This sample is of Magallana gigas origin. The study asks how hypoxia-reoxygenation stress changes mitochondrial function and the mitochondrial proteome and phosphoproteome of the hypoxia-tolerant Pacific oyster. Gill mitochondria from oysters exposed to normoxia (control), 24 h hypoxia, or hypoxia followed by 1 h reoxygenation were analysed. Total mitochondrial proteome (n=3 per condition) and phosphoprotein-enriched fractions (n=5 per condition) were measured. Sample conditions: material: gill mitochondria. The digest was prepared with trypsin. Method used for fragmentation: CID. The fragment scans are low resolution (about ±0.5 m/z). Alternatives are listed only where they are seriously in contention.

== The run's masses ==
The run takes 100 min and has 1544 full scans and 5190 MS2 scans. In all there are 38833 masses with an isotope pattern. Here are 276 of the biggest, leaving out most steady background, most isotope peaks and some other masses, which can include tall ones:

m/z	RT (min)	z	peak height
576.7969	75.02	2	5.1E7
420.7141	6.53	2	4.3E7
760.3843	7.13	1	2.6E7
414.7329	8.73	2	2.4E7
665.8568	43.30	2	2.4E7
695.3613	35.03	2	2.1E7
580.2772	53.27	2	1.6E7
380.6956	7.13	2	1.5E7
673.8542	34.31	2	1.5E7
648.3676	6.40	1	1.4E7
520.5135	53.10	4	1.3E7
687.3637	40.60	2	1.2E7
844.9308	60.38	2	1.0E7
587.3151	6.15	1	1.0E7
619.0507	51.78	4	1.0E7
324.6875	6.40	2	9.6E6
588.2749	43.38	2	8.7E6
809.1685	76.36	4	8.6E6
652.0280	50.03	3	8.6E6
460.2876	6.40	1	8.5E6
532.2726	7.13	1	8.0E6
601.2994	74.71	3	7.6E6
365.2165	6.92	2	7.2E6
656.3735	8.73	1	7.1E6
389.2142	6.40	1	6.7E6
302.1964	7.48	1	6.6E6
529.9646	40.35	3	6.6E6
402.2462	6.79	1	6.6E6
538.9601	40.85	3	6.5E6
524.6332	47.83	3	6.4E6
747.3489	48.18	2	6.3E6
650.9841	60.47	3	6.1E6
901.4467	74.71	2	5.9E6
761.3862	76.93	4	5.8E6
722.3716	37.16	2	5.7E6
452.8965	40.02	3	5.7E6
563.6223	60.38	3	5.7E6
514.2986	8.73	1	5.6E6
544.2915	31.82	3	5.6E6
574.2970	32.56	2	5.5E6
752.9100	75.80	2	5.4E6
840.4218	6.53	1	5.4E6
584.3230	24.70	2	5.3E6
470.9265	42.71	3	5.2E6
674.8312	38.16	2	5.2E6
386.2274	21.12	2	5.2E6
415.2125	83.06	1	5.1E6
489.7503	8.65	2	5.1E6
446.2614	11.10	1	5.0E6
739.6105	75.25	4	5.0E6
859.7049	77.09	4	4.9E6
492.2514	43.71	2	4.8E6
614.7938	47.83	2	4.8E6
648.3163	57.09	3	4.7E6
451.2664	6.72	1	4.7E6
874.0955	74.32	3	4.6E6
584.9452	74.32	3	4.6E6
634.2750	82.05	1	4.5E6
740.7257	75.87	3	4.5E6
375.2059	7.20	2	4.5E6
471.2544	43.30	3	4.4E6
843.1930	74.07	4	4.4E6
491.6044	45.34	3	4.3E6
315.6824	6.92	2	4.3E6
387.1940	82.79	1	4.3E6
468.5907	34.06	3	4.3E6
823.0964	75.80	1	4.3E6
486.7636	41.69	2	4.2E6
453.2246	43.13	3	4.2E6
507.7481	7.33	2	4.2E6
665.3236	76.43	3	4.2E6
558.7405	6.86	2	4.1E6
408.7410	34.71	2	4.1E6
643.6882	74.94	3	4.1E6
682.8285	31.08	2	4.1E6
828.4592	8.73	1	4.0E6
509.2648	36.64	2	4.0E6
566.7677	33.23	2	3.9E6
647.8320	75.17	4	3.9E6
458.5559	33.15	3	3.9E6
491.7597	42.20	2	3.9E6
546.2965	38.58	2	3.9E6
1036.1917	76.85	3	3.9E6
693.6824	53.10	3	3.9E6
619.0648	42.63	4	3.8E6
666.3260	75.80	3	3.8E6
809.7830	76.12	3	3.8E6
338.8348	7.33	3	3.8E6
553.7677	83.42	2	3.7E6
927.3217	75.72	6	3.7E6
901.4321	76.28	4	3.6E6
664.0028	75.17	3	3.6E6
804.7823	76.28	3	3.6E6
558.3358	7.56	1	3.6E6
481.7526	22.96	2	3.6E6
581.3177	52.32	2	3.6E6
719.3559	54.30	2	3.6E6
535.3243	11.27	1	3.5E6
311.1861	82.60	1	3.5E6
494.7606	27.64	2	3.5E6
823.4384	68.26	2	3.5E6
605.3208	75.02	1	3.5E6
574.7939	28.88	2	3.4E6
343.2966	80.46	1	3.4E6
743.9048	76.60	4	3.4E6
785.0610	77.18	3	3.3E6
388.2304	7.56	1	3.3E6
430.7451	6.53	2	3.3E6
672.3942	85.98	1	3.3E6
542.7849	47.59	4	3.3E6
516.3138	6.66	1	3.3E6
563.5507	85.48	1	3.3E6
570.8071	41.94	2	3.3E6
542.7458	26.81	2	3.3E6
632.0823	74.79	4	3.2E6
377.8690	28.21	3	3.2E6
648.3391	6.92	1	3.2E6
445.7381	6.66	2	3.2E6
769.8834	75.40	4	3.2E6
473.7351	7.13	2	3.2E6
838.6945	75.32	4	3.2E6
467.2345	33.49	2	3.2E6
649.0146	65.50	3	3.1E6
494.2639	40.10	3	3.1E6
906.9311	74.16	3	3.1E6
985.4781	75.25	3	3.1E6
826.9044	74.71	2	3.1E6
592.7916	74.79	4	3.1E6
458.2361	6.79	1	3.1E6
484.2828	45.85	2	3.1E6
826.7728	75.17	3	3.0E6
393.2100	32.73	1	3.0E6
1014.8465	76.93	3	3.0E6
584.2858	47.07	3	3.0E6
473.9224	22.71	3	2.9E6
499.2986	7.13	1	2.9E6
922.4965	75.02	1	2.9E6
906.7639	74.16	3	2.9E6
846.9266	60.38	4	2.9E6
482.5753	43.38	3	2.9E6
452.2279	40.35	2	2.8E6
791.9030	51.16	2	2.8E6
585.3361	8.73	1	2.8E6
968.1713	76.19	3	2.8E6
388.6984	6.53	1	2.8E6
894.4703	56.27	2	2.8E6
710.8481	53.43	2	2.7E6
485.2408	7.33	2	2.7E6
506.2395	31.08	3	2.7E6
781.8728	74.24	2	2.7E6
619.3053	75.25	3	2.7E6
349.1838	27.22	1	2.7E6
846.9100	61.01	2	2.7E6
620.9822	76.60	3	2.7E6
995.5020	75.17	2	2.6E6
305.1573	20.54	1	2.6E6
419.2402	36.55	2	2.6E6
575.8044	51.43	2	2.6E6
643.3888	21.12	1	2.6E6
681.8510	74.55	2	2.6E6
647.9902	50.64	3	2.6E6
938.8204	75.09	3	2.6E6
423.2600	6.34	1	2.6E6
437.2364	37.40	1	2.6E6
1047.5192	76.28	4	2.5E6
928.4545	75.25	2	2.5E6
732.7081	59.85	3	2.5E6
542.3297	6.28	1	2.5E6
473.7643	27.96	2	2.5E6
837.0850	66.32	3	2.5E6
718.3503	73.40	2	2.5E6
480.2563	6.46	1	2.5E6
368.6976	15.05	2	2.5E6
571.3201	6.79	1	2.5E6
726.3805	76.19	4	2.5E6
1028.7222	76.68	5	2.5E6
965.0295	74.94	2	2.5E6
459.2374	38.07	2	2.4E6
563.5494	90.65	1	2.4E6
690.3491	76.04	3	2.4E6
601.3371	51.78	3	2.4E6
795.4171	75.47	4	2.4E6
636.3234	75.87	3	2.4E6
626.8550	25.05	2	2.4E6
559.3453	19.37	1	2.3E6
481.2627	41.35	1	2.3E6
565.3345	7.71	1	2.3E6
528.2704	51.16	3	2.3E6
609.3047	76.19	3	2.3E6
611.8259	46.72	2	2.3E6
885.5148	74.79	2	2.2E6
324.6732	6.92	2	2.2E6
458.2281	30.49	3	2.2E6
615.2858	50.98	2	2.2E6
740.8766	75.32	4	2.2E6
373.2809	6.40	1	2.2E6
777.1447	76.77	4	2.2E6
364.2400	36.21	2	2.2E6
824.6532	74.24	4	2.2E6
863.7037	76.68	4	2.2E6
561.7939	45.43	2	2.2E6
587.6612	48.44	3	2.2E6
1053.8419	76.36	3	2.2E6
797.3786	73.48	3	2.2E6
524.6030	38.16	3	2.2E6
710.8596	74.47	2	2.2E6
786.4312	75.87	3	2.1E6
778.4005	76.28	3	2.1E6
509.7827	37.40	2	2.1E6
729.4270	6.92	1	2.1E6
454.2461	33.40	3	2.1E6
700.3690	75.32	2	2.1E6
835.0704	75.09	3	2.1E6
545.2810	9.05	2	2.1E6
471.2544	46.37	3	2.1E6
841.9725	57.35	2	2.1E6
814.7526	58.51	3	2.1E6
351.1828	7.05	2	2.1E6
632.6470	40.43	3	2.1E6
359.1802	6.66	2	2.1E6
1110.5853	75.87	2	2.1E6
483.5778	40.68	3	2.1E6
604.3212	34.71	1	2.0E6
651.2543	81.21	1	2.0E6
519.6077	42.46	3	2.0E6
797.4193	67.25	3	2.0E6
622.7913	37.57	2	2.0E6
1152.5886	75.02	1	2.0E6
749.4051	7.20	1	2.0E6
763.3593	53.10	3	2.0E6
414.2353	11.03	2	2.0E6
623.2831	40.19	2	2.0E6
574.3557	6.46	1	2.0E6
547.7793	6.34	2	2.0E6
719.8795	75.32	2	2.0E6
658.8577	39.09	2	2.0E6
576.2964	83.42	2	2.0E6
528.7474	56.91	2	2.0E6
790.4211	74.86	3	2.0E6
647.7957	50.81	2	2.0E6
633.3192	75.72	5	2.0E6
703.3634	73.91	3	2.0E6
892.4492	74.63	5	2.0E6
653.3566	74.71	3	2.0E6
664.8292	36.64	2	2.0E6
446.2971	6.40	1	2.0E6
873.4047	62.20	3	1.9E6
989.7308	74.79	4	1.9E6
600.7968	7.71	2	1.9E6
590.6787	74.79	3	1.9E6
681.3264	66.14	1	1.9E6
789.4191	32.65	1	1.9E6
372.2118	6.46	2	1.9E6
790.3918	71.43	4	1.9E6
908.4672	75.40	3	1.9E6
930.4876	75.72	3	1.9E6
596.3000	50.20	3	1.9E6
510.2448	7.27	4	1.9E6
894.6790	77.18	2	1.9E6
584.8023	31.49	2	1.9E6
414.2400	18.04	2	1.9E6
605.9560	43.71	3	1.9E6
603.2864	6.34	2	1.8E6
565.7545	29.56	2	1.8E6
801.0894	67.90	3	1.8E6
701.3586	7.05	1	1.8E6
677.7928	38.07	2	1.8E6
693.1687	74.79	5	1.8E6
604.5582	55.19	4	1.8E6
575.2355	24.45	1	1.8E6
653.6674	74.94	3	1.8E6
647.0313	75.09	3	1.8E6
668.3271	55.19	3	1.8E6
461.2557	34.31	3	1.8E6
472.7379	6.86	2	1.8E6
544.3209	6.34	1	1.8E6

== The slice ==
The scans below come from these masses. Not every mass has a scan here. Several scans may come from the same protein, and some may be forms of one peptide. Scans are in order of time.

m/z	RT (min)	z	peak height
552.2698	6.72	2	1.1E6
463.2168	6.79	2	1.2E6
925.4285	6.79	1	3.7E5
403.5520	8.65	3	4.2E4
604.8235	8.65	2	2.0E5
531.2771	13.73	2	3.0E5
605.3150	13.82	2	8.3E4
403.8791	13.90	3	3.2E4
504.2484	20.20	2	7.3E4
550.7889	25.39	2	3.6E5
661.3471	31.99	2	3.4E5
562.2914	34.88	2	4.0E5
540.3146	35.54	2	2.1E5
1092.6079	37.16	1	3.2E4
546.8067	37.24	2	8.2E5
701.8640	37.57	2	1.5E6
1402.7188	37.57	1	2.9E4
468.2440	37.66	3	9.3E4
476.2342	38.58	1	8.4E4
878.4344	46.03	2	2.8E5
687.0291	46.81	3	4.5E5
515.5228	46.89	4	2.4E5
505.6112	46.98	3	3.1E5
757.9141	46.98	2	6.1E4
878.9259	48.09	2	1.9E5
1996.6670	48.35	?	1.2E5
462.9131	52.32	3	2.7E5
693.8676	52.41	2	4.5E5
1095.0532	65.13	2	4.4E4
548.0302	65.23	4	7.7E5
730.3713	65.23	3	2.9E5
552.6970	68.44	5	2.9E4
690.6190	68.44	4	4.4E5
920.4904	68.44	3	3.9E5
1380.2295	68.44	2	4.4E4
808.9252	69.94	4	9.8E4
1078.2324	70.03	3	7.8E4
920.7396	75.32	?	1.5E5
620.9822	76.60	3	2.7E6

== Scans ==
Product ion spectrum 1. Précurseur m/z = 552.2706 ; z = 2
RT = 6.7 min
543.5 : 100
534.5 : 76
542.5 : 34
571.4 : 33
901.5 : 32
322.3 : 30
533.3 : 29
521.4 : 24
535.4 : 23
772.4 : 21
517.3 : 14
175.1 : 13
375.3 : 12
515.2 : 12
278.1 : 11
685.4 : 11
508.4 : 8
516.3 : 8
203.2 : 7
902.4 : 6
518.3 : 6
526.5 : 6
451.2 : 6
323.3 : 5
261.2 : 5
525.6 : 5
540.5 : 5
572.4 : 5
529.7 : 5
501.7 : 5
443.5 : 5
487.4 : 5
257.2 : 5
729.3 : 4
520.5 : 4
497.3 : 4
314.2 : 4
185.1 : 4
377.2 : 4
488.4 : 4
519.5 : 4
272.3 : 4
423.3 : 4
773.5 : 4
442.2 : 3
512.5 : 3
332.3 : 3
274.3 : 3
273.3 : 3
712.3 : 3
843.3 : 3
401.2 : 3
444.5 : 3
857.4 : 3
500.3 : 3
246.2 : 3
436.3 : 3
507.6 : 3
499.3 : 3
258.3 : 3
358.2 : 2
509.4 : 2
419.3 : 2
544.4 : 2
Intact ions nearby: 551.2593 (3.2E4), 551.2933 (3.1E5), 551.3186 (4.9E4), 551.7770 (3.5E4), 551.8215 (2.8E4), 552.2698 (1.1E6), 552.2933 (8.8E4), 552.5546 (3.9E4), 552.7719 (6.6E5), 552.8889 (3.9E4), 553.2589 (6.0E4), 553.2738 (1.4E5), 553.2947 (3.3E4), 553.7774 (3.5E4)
Possible peptides:
- TTESNPVNNK, 99%
Protein: SCO-spondin (CGI_10022621, K1RAN3, Magallana gigas)
Peak identities:
y2 +NK	261.2
y3 +N	375.3
y5 +PV	571.4
y6 +N	685.4
y7 +S	772.4
y8 +E	901.5
b2 +TT	203.2
b3 +E	332.3
b4 +S	419.3
b5 +N	533.3
b7 +PV	729.3
b8 +N	843.3
y3-NH3	358.2
b2-H2O	185.1
b3-H2O	314.2
b4-H2O	401.2
b5-H2O	515.2
b7-NH3	712.3
a2	175.1
parent-H2O++	543.5
y5 13C	572.4
y7 13C	773.5
y8 13C	902.4

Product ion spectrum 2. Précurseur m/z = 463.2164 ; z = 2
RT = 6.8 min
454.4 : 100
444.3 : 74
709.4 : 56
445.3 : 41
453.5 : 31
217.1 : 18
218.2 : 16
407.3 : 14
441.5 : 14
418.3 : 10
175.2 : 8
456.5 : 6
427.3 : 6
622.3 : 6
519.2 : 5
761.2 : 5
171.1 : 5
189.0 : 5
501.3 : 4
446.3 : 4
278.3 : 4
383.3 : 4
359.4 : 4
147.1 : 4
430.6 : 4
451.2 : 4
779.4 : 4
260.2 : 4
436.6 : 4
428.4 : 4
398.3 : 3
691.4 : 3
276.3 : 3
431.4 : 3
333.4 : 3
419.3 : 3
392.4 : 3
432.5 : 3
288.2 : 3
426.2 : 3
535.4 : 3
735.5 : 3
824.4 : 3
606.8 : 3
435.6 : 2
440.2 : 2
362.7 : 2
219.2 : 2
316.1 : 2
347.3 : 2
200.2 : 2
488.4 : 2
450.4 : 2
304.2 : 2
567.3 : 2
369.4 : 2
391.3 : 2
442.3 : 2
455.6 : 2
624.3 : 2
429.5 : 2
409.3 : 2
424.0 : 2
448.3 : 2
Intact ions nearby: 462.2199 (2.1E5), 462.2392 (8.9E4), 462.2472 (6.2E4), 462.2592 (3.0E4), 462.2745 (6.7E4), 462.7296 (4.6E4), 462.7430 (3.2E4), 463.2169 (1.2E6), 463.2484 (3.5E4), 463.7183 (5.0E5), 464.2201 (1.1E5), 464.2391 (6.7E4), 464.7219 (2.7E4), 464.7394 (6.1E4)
Possible peptides:
- TDSSQPYK, 90%
Protein: SCO-spondin (CGI_10022621, K1RAN3, Magallana gigas)
Peak identities:
y1 +K	147.1
y3 +PY	407.3
y5 +SQ	622.3
y6 +S	709.4
y7 +D	824.4
b2 +TD	217.1
b5 +SSQ	519.2
b7 +PY	779.4
y6-H2O	691.4
b5-H2O	501.3
parent-H2O++	454.4

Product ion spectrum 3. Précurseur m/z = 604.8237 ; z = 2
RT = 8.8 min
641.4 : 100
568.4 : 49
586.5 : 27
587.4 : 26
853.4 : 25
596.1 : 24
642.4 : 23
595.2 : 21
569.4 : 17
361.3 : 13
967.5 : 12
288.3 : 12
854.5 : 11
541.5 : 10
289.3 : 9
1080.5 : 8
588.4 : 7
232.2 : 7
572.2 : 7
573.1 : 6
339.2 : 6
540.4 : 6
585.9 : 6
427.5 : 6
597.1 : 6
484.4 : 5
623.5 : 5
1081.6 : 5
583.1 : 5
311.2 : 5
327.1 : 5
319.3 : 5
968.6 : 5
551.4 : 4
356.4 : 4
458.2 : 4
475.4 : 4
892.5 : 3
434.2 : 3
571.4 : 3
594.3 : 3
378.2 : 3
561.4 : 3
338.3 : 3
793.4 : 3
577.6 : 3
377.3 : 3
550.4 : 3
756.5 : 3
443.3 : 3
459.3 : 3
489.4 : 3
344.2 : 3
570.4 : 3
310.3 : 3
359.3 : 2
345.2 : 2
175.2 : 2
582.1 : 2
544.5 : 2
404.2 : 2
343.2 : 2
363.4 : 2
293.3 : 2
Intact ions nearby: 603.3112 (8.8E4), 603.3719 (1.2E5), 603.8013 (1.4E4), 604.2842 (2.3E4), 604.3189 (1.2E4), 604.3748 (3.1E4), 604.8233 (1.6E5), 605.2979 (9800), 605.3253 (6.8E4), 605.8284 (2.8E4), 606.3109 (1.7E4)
Possible peptides:
- KLNPDPTPNGR, 99%
Protein: SCO-spondin (CGI_10022621, K1RAN3, Magallana gigas)
Peak identities:
y1 +R	175.2
y2 +G	232.2
y4 +PN	443.3
y6 +PT	641.4
y7 +D	756.5
y8 +P	853.4
y9 +N	967.5
y10 +L	1080.5
b5	568.4
b3-H2O	338.3
b3-NH3	339.2
b5-H2O	550.4
a5	540.4
parent-H2O++	596.1
b5 13C	569.4
y6 13C	642.4
y8 13C	854.5
y9 13C	968.6
y10 13C	1081.6

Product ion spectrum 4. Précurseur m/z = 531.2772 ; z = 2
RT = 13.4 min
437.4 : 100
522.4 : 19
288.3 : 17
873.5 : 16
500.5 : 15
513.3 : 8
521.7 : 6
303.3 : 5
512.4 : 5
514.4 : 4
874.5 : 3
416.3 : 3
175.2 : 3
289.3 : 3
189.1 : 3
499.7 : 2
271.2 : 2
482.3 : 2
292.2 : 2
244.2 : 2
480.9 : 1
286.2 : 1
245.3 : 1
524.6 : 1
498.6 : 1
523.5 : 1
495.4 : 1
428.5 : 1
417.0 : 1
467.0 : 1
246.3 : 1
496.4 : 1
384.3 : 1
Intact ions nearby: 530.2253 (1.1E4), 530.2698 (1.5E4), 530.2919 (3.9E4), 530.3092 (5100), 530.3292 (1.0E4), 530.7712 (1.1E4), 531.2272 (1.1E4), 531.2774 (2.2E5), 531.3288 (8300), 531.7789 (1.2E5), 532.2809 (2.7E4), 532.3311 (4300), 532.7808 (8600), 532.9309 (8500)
Possible peptides:
- TSPDVQTSVK, 98%
Protein: SCO-spondin (CGI_10022621, K1RAN3, Magallana gigas)
Peak identities:
y8	873.5
y8++	437.4
b2 +TS	189.1
b5 +PDV	500.5
y4-H2O	416.3
parent-H2O++	522.4
y8 13C	874.5

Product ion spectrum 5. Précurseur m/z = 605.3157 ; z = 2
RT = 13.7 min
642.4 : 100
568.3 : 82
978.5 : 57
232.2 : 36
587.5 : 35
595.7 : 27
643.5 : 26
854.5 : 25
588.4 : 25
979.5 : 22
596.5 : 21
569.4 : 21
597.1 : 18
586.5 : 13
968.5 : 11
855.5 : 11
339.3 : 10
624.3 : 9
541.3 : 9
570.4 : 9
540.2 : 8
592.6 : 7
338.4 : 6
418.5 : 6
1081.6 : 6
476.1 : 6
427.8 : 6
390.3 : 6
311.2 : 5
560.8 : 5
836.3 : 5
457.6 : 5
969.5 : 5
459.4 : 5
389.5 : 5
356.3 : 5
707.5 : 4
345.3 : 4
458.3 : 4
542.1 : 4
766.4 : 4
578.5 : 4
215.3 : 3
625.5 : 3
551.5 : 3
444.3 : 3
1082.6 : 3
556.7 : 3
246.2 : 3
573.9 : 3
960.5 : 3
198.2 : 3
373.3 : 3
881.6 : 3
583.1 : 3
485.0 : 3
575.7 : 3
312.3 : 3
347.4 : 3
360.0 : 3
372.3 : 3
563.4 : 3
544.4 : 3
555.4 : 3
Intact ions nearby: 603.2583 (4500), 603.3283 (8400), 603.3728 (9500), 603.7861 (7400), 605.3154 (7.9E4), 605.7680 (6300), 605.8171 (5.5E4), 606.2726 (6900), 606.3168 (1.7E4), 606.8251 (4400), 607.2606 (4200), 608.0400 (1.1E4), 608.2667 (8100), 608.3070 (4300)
Possible peptides:
- KLNPDPTPN[+0.9840]GR, 99%
Protein: SCO-spondin (CGI_10022621, K1RAN3, Magallana gigas)
Peak identities:
y2 +GR	232.2
y3 +N[+0.9840]	347.4
y4 +P	444.3
y6 +PT	642.4
y8 +PD	854.5
y8++	427.8
y9 +N	968.5
y10 +L	1081.6
y10++	541.3
b3 +KLN	356.3
b5 +PD	568.3
b7 +PT	766.4
b9 +PN[+0.9840]	978.5
y6-H2O	624.3
y8-H2O	836.3
b3-NH3	339.3
b9-H2O	960.5
parent-NH3++	597.1
b5 13C	569.4
y6 13C	643.5
y8 13C	855.5
y9 13C	969.5
b9 13C	979.5
y10 13C	1082.6

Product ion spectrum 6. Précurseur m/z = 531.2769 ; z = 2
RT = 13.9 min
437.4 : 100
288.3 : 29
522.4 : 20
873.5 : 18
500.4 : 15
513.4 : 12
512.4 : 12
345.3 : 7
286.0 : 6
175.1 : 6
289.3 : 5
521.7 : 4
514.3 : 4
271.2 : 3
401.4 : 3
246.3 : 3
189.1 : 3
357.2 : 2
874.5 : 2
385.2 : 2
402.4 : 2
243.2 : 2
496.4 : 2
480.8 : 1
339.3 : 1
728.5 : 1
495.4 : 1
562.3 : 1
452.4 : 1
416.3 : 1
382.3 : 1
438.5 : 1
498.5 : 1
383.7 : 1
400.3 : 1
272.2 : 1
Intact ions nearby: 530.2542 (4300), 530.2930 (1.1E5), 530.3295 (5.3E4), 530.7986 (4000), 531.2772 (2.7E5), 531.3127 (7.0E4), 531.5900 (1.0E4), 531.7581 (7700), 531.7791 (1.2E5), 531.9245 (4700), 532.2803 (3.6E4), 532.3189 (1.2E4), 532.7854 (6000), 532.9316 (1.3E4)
The same precursor as scan 4. Shared peaks include that scan's b2, b5, y8 and y8++.
Possible peptides:
- TSPDVQTSVK, 99%
Protein: SCO-spondin (CGI_10022621, K1RAN3, Magallana gigas)
Peak identities:
y2 +VK	246.3
y8	873.5
y8++	437.4
b2 +TS	189.1
b3 +P	286.0
b4 +D	401.4
b5 +V	500.4
parent-H2O++	522.4
y8 13C	874.5

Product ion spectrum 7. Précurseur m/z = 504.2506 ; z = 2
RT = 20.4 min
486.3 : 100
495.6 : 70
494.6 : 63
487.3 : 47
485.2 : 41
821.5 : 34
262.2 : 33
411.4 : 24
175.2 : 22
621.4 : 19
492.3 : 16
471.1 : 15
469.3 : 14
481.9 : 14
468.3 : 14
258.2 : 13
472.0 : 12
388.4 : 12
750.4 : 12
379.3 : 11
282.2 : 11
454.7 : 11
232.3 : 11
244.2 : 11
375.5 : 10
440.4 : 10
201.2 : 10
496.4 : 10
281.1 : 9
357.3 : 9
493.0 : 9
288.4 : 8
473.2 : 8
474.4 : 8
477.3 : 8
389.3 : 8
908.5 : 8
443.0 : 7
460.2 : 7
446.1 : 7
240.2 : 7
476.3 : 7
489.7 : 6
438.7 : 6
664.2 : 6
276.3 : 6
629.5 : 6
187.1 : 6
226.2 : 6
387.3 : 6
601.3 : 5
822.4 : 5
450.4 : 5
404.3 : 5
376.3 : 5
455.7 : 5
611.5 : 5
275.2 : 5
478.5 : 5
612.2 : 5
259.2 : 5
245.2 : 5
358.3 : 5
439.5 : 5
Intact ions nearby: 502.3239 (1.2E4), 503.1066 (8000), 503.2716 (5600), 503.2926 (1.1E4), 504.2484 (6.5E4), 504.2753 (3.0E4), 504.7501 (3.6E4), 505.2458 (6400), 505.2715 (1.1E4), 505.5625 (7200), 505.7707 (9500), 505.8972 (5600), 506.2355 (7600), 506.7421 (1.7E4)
Possible peptides:
- VSAENQFGR, 99%
Protein: Titin (A0A8W8N7M5, Magallana gigas)
Peak identities:
y1 +R	175.2
y2 +G	232.3
y3 +F	379.3
y5 +NQ	621.4
y6 +E	750.4
y7 +A	821.5
y7++	411.4
y8 +S	908.5
y8++	454.7
b2 +VS	187.1
b3 +A	258.2
b4 +E	387.3
b6 +NQ	629.5
b3-H2O	240.2
b6-H2O	611.5
parent-H2O++	495.6
y7 13C	822.4

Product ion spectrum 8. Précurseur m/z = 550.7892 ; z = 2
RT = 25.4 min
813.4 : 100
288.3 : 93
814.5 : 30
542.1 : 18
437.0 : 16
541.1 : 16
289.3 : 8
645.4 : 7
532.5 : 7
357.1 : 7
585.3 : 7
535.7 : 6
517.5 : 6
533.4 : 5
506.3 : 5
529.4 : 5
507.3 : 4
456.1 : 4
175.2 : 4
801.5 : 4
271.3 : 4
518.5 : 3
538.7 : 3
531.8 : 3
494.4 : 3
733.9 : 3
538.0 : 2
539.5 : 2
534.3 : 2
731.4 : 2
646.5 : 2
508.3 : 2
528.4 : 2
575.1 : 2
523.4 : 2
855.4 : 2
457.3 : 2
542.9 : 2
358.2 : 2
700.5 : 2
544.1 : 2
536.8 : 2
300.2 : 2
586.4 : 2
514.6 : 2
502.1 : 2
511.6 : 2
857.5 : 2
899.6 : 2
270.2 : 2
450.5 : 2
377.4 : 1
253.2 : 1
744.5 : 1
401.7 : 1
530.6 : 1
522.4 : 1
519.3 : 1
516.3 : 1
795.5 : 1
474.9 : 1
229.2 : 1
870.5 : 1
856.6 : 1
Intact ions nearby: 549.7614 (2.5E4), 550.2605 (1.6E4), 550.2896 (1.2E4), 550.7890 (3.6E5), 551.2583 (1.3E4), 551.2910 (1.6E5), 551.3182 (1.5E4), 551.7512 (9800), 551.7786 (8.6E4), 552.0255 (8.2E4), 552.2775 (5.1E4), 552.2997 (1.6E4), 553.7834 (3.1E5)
Possible peptides:
- [+42.0106]-ADAGVKNDIR, 99%
Protein: dolichyl-diphosphooligosaccharide--protein glycotransferase (CGI_10012206, K1PH13, Magallana gigas)
Peak identities:
y1 +R	175.2
y2 +I	288.3
y4 +ND	517.5
y5 +K	645.4
y7 +GV	801.5
y8++ +A	437.0
y9++ +D	494.4
b4	357.1
b8	813.4
y2-NH3	271.3
parent-H2O++	542.1
b4 13C	358.2
y5 13C	646.5
b8 13C	814.5

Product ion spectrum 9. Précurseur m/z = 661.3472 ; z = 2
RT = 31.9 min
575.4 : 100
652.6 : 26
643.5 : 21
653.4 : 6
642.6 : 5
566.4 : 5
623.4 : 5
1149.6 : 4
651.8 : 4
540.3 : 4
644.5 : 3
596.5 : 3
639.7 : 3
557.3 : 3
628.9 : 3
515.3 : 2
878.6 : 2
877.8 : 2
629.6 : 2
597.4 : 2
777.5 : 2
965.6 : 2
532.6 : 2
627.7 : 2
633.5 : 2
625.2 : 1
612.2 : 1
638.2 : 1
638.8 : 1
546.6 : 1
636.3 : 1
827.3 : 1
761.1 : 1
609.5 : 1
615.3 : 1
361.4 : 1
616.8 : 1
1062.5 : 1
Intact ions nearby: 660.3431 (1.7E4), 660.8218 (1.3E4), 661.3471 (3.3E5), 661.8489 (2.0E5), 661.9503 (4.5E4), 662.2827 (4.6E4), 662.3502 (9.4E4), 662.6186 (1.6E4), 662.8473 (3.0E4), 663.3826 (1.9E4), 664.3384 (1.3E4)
Possible peptides:
- ATPSSTTDSLTIK, 99%
Protein: SCO-spondin (CGI_10022621, K1RAN3, Magallana gigas)
Peak identities:
y8	878.6
y11 +PSS	1149.6
y11++	575.4
y11-H2O++	566.4
parent-H2O++	652.6

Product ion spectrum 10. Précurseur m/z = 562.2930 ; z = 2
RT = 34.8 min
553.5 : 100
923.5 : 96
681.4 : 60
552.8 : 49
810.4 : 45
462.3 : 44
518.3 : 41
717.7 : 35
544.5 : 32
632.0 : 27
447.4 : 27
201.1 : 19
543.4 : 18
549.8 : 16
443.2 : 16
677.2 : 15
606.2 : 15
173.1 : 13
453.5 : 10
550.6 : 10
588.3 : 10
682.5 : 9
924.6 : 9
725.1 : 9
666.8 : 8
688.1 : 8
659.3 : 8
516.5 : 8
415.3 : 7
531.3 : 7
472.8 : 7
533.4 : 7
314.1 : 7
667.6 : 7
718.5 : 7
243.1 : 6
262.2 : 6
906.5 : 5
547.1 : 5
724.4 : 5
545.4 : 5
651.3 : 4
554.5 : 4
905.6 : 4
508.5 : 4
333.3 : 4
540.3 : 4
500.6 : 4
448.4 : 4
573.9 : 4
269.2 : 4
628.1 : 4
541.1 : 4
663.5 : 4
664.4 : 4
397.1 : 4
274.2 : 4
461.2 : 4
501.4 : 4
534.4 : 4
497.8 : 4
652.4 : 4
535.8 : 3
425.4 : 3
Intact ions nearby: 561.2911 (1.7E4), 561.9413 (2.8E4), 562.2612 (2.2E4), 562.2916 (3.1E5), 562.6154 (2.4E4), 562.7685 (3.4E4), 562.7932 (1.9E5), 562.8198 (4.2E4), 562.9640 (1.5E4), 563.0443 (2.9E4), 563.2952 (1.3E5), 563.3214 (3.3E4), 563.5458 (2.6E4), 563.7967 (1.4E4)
Possible peptides:
- TVLEYANTGR, 99%
Protein: SCO-spondin (CGI_10022621, K1RAN3, Magallana gigas)
Peak identities:
y3 +TGR	333.3
y4 +N	447.4
y5 +A	518.3
y6 +Y	681.4
y7 +E	810.4
y8 +L	923.5
y8++	462.3
b2 +TV	201.1
b3 +L	314.1
b4 +E	443.2
b5 +Y	606.2
b6 +A	677.2
y6-H2O	663.5
y8-H2O	905.6
y8-NH3	906.5
y8-H2O++	453.5
b4-H2O	425.4
b5-H2O	588.3
b6-H2O	659.3
a2	173.1
a4	415.3
parent-H2O++	553.5
y4 13C	448.4
y6 13C	682.5
y8 13C	924.6

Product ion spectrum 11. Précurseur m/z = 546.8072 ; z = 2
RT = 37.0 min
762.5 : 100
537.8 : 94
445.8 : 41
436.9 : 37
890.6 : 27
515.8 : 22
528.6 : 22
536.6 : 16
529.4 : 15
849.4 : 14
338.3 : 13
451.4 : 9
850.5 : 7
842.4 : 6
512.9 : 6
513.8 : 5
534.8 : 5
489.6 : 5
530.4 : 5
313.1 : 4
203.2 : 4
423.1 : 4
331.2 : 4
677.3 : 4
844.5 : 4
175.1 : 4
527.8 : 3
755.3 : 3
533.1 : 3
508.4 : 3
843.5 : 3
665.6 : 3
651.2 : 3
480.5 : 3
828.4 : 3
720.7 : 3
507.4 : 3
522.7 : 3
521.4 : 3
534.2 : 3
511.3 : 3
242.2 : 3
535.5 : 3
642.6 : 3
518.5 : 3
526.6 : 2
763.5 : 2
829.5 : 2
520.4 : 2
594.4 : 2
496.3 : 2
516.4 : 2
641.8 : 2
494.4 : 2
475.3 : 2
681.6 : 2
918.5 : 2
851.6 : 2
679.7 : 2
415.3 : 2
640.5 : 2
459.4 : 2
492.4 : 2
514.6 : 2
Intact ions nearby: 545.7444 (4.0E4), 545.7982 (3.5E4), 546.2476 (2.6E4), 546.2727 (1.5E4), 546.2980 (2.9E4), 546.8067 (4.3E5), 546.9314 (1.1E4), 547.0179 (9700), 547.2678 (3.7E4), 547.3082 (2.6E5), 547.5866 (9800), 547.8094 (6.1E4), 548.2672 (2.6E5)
Possible peptides:
- TTQPTLLYR, 99%
Protein: SCO-spondin (CGI_10022621, K1RAN3, Magallana gigas)
Peak identities:
y2 +YR	338.3
y3 +L	451.4
y5 +TL	665.6
y6 +P	762.5
y7 +Q	890.6
y7++	445.8
b2 +TT	203.2
b3 +Q	331.2
b8	918.5
y7-H2O++	436.9
b3-H2O	313.1
b5-H2O	511.3
parent-H2O++	537.8
y6 13C	763.5

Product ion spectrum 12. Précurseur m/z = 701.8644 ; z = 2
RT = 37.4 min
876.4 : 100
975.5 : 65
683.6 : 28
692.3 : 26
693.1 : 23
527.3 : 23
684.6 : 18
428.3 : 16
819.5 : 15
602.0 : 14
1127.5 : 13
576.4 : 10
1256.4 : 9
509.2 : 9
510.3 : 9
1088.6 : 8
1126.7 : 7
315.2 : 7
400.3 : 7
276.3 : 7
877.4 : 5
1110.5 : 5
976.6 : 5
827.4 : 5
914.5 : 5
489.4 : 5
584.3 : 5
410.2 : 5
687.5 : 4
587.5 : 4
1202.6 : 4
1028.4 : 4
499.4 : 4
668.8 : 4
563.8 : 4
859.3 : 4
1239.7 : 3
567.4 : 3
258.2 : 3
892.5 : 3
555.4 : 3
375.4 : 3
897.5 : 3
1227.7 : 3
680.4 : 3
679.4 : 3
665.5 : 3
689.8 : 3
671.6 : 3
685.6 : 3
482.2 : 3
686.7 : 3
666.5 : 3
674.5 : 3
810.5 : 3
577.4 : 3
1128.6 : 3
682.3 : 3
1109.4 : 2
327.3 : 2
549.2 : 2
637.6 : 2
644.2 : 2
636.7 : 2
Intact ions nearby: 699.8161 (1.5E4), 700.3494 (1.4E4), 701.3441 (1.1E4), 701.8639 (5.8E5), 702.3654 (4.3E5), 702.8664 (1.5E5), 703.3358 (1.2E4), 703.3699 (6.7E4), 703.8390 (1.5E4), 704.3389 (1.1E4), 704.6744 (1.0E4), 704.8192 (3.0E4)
Possible peptides:
- SLNIVGDQSNVEK, 99%
Protein: SCO-spondin (CGI_10022621, K1RAN3, Magallana gigas)
Peak identities:
y2 +EK	276.3
y3 +V	375.4
y4 +N	489.4
y5 +S	576.4
y7 +DQ	819.5
y8 +G	876.4
y9 +V	975.5
y10 +I	1088.6
y11 +N	1202.6
y11++	602.0
b3 +SLN	315.2
b4 +I	428.3
b5 +V	527.3
b6 +G	584.3
b8 +DQ	827.4
b9 +S	914.5
b10 +N	1028.4
b11 +V	1127.5
y2-H2O	258.2
y8-NH3	859.3
b5-H2O	509.2
b7-NH3	682.3
b8-NH3	810.5
b9-NH3	897.5
b12-NH3	1239.7
a4	400.3
a5	499.4
y5 13C	577.4
y8 13C	877.4
y9 13C	976.6
b11 13C	1128.6

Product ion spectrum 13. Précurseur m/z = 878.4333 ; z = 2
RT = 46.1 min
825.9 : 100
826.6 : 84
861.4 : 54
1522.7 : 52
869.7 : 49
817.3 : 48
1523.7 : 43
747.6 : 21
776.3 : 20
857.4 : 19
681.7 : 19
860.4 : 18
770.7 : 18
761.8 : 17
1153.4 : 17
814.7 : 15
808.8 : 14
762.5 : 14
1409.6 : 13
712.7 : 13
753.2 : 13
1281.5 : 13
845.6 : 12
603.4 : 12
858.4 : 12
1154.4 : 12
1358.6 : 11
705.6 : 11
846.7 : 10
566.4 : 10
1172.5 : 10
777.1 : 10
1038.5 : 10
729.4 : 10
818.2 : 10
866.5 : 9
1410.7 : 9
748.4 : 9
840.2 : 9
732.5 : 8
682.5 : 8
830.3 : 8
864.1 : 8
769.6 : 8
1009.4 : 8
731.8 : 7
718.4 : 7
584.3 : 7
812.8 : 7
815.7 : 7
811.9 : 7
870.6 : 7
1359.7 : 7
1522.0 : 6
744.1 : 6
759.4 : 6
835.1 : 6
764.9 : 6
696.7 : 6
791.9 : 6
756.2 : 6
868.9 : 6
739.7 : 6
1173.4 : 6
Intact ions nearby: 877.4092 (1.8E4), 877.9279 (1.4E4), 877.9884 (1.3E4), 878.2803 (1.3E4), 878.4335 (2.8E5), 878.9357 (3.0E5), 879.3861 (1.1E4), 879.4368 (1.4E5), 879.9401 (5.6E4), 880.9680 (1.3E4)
Possible peptides:
- VGAGLGEYQYDKQLQS, 99%
Protein: a variant or close relative of Ferritin (CGI_10016317, K1QAG9, Magallana gigas)
Peak identities:
y5	603.4
y6 +D	718.4
y8 +QY	1009.4
y9 +Y	1172.5
y11 +GE	1358.6
y13++ +GL	764.9
b7	584.3
b10 +YQY	1038.5
b11 +D	1153.4
b12 +K	1281.5
b13 +Q	1409.6
b14 +L	1522.7
b14++	761.8
b15++ +Q	825.9
b7-H2O	566.4
b9-H2O	857.4
parent-H2O++	869.7
b9-H2O 13C	858.4
b11 13C	1154.4
y9 13C	1173.4
y11 13C	1359.7
b13 13C	1410.7
b14 13C	1523.7

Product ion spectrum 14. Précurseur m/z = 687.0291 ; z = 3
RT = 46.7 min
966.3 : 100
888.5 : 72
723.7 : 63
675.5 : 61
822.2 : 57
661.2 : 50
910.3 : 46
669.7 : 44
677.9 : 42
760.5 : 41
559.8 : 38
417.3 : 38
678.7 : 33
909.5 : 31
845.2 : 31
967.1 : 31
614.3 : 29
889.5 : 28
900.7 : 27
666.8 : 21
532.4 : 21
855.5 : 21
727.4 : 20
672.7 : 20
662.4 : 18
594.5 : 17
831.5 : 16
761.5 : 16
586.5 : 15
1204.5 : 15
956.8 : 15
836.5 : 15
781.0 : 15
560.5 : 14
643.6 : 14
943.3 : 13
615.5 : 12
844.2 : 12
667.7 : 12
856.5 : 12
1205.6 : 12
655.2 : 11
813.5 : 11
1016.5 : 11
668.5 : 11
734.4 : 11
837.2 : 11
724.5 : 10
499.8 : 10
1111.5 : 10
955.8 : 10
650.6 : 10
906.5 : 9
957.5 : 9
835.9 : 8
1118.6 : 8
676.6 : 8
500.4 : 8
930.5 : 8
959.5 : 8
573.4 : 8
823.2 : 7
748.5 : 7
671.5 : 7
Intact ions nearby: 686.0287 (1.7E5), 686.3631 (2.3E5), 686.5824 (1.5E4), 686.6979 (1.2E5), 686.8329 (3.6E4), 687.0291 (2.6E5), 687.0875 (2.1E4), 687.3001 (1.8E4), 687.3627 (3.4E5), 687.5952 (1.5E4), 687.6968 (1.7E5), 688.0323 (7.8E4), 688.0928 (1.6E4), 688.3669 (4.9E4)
Possible peptides:
- KLEQDLKSTQGAVEDLER, 99%
Protein: Myosin heavy chain, striated muscle (CGI_10025109, K1QRU8, Magallana gigas)
Peak identities:
y3 +LER	417.3
y4 +D	532.4
y5 +E	661.2
y6 +V	760.5
y7 +A	831.5
y8 +G	888.5
y9 +Q	1016.5
y11 +ST	1204.5
y12++ +K	666.8
y13++ +L	723.7
y14++ +D	781.0
y15++ +Q	845.2
y16++ +E	909.5
y17++ +L	966.3
b5	614.3
b6 +L	727.4
b7 +K	855.5
b10++ +STQ	586.5
b12++ +GA	650.6
b15++ +VED	822.2
b17++ +LE	943.3
b5 13C	615.5
y5 13C	662.4
y6 13C	761.5
b7 13C	856.5
y8 13C	889.5
y11 13C	1205.6

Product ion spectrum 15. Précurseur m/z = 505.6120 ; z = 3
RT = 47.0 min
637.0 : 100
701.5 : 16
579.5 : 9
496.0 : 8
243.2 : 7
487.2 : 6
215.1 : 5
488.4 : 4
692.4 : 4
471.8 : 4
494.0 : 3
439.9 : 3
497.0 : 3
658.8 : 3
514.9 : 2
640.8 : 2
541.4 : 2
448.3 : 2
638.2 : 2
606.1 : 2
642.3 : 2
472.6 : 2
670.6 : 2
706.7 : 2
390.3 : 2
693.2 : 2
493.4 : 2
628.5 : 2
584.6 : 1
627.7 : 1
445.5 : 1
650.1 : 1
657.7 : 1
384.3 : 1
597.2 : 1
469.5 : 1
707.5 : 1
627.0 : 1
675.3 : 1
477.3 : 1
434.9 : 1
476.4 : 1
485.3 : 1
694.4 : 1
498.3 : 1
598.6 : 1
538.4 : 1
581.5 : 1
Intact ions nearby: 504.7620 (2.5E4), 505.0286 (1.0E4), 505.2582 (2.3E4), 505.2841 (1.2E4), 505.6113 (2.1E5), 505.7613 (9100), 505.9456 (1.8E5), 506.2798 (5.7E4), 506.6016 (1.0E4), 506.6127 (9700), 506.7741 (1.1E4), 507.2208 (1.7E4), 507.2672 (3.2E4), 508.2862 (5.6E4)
Possible peptides:
- LEDEGGLVASLQRK, 90%
Protein: Myosin heavy chain, striated muscle (CGI_10025109, K1QRU8, Magallana gigas)
Peak identities:
y10++	514.9
y11++ +E	579.5
y12++ +D	637.0
y13++ +E	701.5
b2 +LE	243.2
b4 +DE	487.2
y13-H2O++	692.4
a2	215.1

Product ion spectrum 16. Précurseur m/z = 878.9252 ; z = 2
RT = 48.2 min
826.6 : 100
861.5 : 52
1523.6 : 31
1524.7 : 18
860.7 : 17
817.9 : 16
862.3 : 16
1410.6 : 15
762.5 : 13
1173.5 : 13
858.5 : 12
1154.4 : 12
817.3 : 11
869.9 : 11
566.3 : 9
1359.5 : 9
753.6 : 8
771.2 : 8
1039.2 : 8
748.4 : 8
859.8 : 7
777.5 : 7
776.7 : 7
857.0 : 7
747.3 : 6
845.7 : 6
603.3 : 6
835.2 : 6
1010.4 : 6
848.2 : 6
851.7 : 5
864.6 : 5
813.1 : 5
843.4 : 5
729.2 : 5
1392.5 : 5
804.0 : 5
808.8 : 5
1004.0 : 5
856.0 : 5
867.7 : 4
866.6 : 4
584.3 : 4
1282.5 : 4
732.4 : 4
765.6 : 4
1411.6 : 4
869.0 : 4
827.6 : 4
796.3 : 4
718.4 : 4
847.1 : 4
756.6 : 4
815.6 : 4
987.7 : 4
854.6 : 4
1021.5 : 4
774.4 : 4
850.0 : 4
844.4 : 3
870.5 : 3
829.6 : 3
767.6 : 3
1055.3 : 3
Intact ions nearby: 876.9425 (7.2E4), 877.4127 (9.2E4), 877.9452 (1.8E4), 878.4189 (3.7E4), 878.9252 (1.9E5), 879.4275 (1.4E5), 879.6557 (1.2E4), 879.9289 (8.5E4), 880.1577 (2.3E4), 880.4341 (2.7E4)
Possible peptides:
- VGAGLGEYEYDKQLQS, 99%
Protein: Ferritin (CGI_10016317, K1QAG9, Magallana gigas)
Peak identities:
y5	603.3
y6 +D	718.4
y8 +EY	1010.4
y9 +Y	1173.5
y11 +GE	1359.5
b7	584.3
b8 +Y	747.3
b11 +EYD	1154.4
b12 +K	1282.5
b13 +Q	1410.6
b14 +L	1523.6
b14++	762.5
b15++ +Q	826.6
b7-H2O	566.3
b8-H2O	729.2
b13-H2O	1392.5
b15-H2O++	817.3
parent-H2O++	869.9
b13 13C	1411.6
b14 13C	1524.7

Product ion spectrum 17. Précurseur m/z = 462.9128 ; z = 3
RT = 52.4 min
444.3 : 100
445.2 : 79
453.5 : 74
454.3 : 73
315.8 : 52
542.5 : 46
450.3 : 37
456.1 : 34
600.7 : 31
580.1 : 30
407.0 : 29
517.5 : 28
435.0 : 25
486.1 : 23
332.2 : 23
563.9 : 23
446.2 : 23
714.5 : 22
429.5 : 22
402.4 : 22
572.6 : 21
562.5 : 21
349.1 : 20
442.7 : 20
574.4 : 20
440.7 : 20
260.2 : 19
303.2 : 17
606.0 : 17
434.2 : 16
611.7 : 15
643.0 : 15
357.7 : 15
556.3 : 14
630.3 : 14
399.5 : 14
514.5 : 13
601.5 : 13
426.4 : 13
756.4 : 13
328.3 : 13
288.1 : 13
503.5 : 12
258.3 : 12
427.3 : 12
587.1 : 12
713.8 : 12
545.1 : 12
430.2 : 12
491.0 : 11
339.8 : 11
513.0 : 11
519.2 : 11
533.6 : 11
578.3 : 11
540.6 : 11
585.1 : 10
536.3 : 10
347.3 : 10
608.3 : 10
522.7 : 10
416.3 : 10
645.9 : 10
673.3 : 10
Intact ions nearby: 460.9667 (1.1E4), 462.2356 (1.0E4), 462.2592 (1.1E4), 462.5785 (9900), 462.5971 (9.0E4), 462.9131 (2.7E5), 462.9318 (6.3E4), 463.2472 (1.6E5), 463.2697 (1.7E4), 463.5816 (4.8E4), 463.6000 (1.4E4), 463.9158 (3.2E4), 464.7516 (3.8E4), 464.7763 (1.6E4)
Possible peptides:
- LEDEGGLVASLQR, 99%
Protein: Myosin heavy chain, striated muscle (CGI_10025109, K1QRU8, Magallana gigas)
Peak identities:
y2 +QR	303.2
y3 +L	416.3
y4 +S	503.5
y5 +A	574.4
y6 +V	673.3
b7++	357.7

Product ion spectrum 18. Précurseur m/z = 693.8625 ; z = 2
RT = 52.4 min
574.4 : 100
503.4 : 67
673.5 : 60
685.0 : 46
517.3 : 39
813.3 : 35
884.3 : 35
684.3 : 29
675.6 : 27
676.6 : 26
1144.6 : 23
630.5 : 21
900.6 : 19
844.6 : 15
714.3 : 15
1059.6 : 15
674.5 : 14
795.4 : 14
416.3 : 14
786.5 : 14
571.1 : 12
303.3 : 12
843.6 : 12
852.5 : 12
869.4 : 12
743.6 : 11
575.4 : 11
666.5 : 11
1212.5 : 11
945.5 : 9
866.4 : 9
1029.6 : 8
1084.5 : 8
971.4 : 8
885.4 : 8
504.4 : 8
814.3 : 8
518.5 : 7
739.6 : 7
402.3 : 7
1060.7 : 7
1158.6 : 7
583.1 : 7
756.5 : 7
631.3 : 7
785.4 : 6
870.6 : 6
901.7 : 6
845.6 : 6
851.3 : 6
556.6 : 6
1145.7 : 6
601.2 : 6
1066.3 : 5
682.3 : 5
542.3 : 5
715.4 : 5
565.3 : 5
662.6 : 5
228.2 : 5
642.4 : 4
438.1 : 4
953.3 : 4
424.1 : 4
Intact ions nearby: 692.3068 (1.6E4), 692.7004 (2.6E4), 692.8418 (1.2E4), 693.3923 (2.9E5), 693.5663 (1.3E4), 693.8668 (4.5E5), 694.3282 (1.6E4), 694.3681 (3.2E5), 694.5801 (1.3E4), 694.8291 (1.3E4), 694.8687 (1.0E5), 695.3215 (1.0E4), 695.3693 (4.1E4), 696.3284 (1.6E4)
The same neutral mass as scan 17, at another charge and at about the same time. Recurring here: scan 17's y2, y3, y4, y5 and y6.
Possible peptides:
- LEDEGGLVASLQR, 90%
Protein: Myosin heavy chain, striated muscle (CGI_10025109, K1QRU8, Magallana gigas)
Peak identities:
y2 +QR	303.3
y3 +L	416.3
y4 +S	503.4
y5 +A	574.4
y6 +V	673.5
y7 +L	786.5
y8 +G	843.6
y9 +G	900.6
y10 +E	1029.6
y11 +D	1144.6
b6	601.2
b7 +L	714.3
b8 +V	813.3
b9 +A	884.3
b10 +S	971.4
b8-H2O	795.4
a8	785.4
parent-H2O++	685.0
y4 13C	504.4
y5 13C	575.4
y6 13C	674.5
b7 13C	715.4
b8 13C	814.3
b9 13C	885.4
y9 13C	901.7
y11 13C	1145.7

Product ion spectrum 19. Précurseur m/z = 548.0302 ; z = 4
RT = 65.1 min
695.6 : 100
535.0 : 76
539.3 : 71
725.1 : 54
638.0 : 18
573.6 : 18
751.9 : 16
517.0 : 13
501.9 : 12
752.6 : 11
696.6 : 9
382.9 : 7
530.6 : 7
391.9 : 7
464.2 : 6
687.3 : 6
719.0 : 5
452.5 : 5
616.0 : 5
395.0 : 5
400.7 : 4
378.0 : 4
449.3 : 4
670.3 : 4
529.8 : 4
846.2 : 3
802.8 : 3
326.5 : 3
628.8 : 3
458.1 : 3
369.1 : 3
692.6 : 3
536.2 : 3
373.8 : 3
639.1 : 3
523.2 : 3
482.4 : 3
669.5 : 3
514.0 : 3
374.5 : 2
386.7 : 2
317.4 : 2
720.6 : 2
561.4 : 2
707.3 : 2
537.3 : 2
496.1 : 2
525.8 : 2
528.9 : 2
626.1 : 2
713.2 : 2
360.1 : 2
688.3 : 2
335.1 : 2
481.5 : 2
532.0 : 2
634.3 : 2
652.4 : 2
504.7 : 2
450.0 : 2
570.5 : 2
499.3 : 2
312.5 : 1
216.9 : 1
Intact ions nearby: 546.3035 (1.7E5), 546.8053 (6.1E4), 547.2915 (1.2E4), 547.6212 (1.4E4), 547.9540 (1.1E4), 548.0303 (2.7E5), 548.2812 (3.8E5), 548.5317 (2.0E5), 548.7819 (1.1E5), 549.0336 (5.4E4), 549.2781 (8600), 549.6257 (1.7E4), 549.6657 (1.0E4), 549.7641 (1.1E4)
Possible peptides:
- QKLESTLDELEDNLEREK, 99%
Protein: Myosin heavy chain, striated muscle (CGI_10025109, K1QRU8, Magallana gigas)
Peak identities:
y8++	517.0
y9++ +L	573.6
y10++ +E	638.0
y11++ +D	695.6
y12++ +L	751.9
y12+++	501.9
y14++ +ST	846.2
b6	687.3
b6-NH3	670.3
b6 13C	688.3

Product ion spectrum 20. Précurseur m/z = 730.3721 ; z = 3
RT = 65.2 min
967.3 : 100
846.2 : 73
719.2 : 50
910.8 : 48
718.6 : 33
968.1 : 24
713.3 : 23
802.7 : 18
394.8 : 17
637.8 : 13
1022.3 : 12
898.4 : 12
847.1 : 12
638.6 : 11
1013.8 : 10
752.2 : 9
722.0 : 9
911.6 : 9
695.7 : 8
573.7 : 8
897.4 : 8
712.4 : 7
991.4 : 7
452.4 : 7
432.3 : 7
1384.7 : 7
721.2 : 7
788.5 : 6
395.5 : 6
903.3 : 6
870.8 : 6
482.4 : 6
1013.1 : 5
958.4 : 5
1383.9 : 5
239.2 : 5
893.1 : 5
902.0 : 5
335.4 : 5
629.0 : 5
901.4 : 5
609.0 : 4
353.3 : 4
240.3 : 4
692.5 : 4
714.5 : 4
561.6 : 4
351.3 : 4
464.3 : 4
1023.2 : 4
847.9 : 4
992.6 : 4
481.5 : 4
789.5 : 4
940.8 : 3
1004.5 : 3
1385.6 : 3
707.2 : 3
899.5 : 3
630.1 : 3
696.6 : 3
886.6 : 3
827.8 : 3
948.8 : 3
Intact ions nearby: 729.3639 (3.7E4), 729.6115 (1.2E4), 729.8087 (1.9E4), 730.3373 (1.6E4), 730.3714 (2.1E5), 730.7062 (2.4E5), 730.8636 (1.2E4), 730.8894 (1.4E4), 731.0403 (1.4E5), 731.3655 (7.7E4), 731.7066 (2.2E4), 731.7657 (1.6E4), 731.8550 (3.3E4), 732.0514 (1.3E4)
Same neutral mass as scan 19, at another charge and at about the same time. Recurring here: that scan's y10++, y12++ and y14++.
Possible peptides:
- QKLESTLDELEDNLEREK, 99%
Protein: Myosin heavy chain, striated muscle (CGI_10025109, K1QRU8, Magallana gigas)
Peak identities:
y3 +REK	432.3
y6 +NLE	788.5
y6++	394.8
y7 +D	903.3
y10++ +ELE	637.8
y12++ +LD	752.2
y13++ +T	802.7
y14++ +S	846.2
y15++ +E	910.8
y16++ +L	967.3
b2-H2O	239.2
b8-H2O	897.4
b8-NH3	898.4
b17++ or y17-H2O++	1022.3
y6 13C	789.5
b8-NH3 13C	899.5

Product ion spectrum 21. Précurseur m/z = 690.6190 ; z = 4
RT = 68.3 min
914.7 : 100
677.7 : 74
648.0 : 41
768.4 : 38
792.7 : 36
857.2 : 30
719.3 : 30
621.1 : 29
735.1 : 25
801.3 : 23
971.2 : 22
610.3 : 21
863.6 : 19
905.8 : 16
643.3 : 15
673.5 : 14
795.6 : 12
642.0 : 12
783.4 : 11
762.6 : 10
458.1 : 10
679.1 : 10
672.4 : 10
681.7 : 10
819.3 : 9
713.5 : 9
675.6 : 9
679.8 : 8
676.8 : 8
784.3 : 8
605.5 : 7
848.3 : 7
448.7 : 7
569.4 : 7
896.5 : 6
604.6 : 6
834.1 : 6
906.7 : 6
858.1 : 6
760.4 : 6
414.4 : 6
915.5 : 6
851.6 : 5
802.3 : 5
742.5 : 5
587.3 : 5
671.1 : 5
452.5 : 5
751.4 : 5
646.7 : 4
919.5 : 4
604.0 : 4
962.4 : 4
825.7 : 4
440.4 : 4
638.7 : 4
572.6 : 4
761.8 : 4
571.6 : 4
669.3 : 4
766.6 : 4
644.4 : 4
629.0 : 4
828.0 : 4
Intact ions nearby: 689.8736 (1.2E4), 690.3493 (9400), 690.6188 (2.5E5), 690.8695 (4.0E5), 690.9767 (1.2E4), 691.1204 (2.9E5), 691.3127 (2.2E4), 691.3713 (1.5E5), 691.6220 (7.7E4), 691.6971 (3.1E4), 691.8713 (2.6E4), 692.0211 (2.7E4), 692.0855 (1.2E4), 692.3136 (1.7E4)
Possible peptides:
- ATSVVFTLLDEDNNPIQTQTKPVTK, 99%
Protein: SCO-spondin (CGI_10022621, K1RAN3, Magallana gigas)
Peak identities:
y6	673.5
y12++	677.7
y13++ +N	735.1
y14++ +D	792.7
y15++ +E	857.2
y16++ +D	914.7
y17+++ +L	648.0
y19+++ +TL	719.3
y20+++ +F	768.4
b5	458.1
b8 +FTL	819.3
y7-H2O or y14-H2O++	783.4
y17++ or b18-H2O++	971.2

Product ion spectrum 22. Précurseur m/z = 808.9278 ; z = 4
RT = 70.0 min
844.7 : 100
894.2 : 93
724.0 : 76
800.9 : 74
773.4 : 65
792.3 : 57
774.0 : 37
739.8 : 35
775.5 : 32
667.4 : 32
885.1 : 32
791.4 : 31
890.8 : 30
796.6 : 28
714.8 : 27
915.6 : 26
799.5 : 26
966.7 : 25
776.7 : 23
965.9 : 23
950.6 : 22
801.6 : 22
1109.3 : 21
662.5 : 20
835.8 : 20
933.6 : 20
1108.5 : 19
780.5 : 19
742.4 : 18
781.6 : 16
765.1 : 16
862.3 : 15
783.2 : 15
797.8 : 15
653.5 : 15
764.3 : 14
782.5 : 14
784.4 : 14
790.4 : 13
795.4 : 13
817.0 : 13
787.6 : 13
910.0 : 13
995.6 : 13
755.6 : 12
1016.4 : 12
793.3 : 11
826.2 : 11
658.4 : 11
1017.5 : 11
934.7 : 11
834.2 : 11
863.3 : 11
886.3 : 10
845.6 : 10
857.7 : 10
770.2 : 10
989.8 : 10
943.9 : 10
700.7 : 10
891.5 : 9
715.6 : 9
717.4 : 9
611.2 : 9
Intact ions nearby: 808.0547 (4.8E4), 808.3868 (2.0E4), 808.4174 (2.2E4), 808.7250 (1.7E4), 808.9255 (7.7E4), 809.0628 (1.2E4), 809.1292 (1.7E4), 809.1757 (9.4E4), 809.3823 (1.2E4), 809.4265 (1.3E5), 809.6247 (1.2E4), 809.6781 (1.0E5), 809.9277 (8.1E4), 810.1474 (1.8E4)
Possible peptides:
- TVLEYANTGRDLLVSPPSTENSLLNSGGSLK, 90%
Protein: SCO-spondin (CGI_10022621, K1RAN3, Magallana gigas)
Peak identities:
y7	662.5
y8 +L	775.5
y16++	800.9
y17++ +S	844.7
y18++ +V	894.2
y19++ +L	950.6
b7	791.4
b12++	667.4
b13++ +L	724.0
b15++ +VS	817.0
b14++ or b7-H2O	773.4

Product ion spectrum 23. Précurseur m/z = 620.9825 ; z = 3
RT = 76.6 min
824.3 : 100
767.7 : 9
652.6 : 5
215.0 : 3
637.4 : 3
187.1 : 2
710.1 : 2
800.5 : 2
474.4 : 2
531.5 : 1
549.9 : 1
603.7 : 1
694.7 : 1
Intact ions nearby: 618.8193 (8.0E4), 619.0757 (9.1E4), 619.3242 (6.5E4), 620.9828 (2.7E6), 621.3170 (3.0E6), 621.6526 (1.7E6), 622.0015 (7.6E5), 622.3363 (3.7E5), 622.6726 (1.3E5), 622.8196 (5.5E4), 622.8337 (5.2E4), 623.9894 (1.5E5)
Possible peptides:
- TILDDFREAYYWLR, 99%
Protein: dolichyl-diphosphooligosaccharide--protein glycotransferase (CGI_10012206, K1PH13, Magallana gigas)
Peak identities:
y3 +WLR	474.4
y4 +Y	637.4
y5 +Y	800.5
y9++	652.6
y11++ +DD	767.7
y12++ +L	824.3
b2 +TI	215.0
a2	187.1

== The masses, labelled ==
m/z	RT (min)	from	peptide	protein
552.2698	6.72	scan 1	TTESNPVNNK	SCO-spondin (K1RAN3)
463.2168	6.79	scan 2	TDSSQPYK	SCO-spondin (K1RAN3)
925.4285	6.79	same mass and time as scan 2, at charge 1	TDSSQPYK	SCO-spondin (K1RAN3)
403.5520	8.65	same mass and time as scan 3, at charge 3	KLNPDPTPNGR	SCO-spondin (K1RAN3)
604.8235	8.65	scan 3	KLNPDPTPNGR	SCO-spondin (K1RAN3)
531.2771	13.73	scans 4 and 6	TSPDVQTSVK	SCO-spondin (K1RAN3)
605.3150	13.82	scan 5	KLNPDPTPN[+0.9840]GR	SCO-spondin (K1RAN3)
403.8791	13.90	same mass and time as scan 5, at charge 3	KLNPDPTPN[+0.9840]GR	SCO-spondin (K1RAN3)
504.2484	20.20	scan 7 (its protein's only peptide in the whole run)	VSAENQFGR	Titin (A0A8W8N7M5) (rests on one peptide)
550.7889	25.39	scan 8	[+42.0106]-ADAGVKNDIR	dolichyl-diphosphooligosaccharide--protein glycotransferase (K1PH13)
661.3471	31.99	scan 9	ATPSSTTDSLTIK	SCO-spondin (K1RAN3)
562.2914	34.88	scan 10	TVLEYANTGR	SCO-spondin (K1RAN3)
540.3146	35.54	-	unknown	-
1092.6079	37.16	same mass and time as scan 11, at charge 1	TTQPTLLYR	SCO-spondin (K1RAN3)
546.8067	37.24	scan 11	TTQPTLLYR	SCO-spondin (K1RAN3)
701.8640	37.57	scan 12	SLNIVGDQSNVEK	SCO-spondin (K1RAN3)
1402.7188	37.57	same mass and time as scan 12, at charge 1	SLNIVGDQSNVEK	SCO-spondin (K1RAN3)
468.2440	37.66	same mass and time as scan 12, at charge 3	SLNIVGDQSNVEK	SCO-spondin (K1RAN3)
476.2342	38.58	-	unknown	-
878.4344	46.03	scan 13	VGAGLGEYQYDKQLQS	a variant or close relative of Ferritin (K1QAG9)
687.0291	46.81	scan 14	KLEQDLKSTQGAVEDLER	Myosin heavy chain, striated muscle (K1QRU8)
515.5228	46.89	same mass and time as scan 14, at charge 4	KLEQDLKSTQGAVEDLER	Myosin heavy chain, striated muscle (K1QRU8)
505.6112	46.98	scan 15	LEDEGGLVASLQRK	Myosin heavy chain, striated muscle (K1QRU8)
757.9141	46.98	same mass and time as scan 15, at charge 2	LEDEGGLVASLQRK	Myosin heavy chain, striated muscle (K1QRU8)
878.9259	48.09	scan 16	VGAGLGEYEYDKQLQS	Ferritin (K1QAG9)
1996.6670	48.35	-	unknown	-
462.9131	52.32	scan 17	LEDEGGLVASLQR	Myosin heavy chain, striated muscle (K1QRU8)
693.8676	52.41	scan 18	LEDEGGLVASLQR	Myosin heavy chain, striated muscle (K1QRU8)
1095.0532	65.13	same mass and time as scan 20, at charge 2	QKLESTLDELEDNLEREK	Myosin heavy chain, striated muscle (K1QRU8)
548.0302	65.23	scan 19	QKLESTLDELEDNLEREK	Myosin heavy chain, striated muscle (K1QRU8)
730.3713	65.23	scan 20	QKLESTLDELEDNLEREK	Myosin heavy chain, striated muscle (K1QRU8)
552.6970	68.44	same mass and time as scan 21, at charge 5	ATSVVFTLLDEDNNPIQTQTKPVTK	SCO-spondin (K1RAN3)
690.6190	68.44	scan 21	ATSVVFTLLDEDNNPIQTQTKPVTK	SCO-spondin (K1RAN3)
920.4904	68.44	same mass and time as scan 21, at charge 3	ATSVVFTLLDEDNNPIQTQTKPVTK	SCO-spondin (K1RAN3)
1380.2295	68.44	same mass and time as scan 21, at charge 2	ATSVVFTLLDEDNNPIQTQTKPVTK	SCO-spondin (K1RAN3)
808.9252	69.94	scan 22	TVLEYANTGRDLLVSPPSTENSLLNSGGSLK	SCO-spondin (K1RAN3)
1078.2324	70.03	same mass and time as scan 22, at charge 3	TVLEYANTGRDLLVSPPSTENSLLNSGGSLK	SCO-spondin (K1RAN3)
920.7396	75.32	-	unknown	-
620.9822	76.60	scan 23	TILDDFREAYYWLR	dolichyl-diphosphooligosaccharide--protein glycotransferase (K1PH13)

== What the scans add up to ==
- Scans 1, 2, 3, 4, 5, 6, 9, 10, 11, 12, 21 and 22: 10 peptides of SCO-spondin (CGI_10022621, K1RAN3, Magallana gigas). These scans cover residues 303-315, 359-366, 476-486, 503-515, 624-648, 673-682, 2002-2041 and 2218-2227 of its 3008 residues.
- Scans 8 and 23: 2 peptides of dolichyl-diphosphooligosaccharide--protein glycotransferase (CGI_10012206, K1PH13, Magallana gigas). These scans cover residues 2-11 and 529-542 of its 773 residues.
- Scans 13 and 16: 2 peptides of Ferritin (CGI_10016317, K1QAG9, Magallana gigas) or of its close relatives.
- Scans 14, 15, 17, 18, 19 and 20: 4 peptides of Myosin heavy chain, striated muscle (CGI_10025109, K1QRU8, Magallana gigas). These scans cover residues 1100-1117, 1129-1146 and 1169-1182 of its 1206 residues.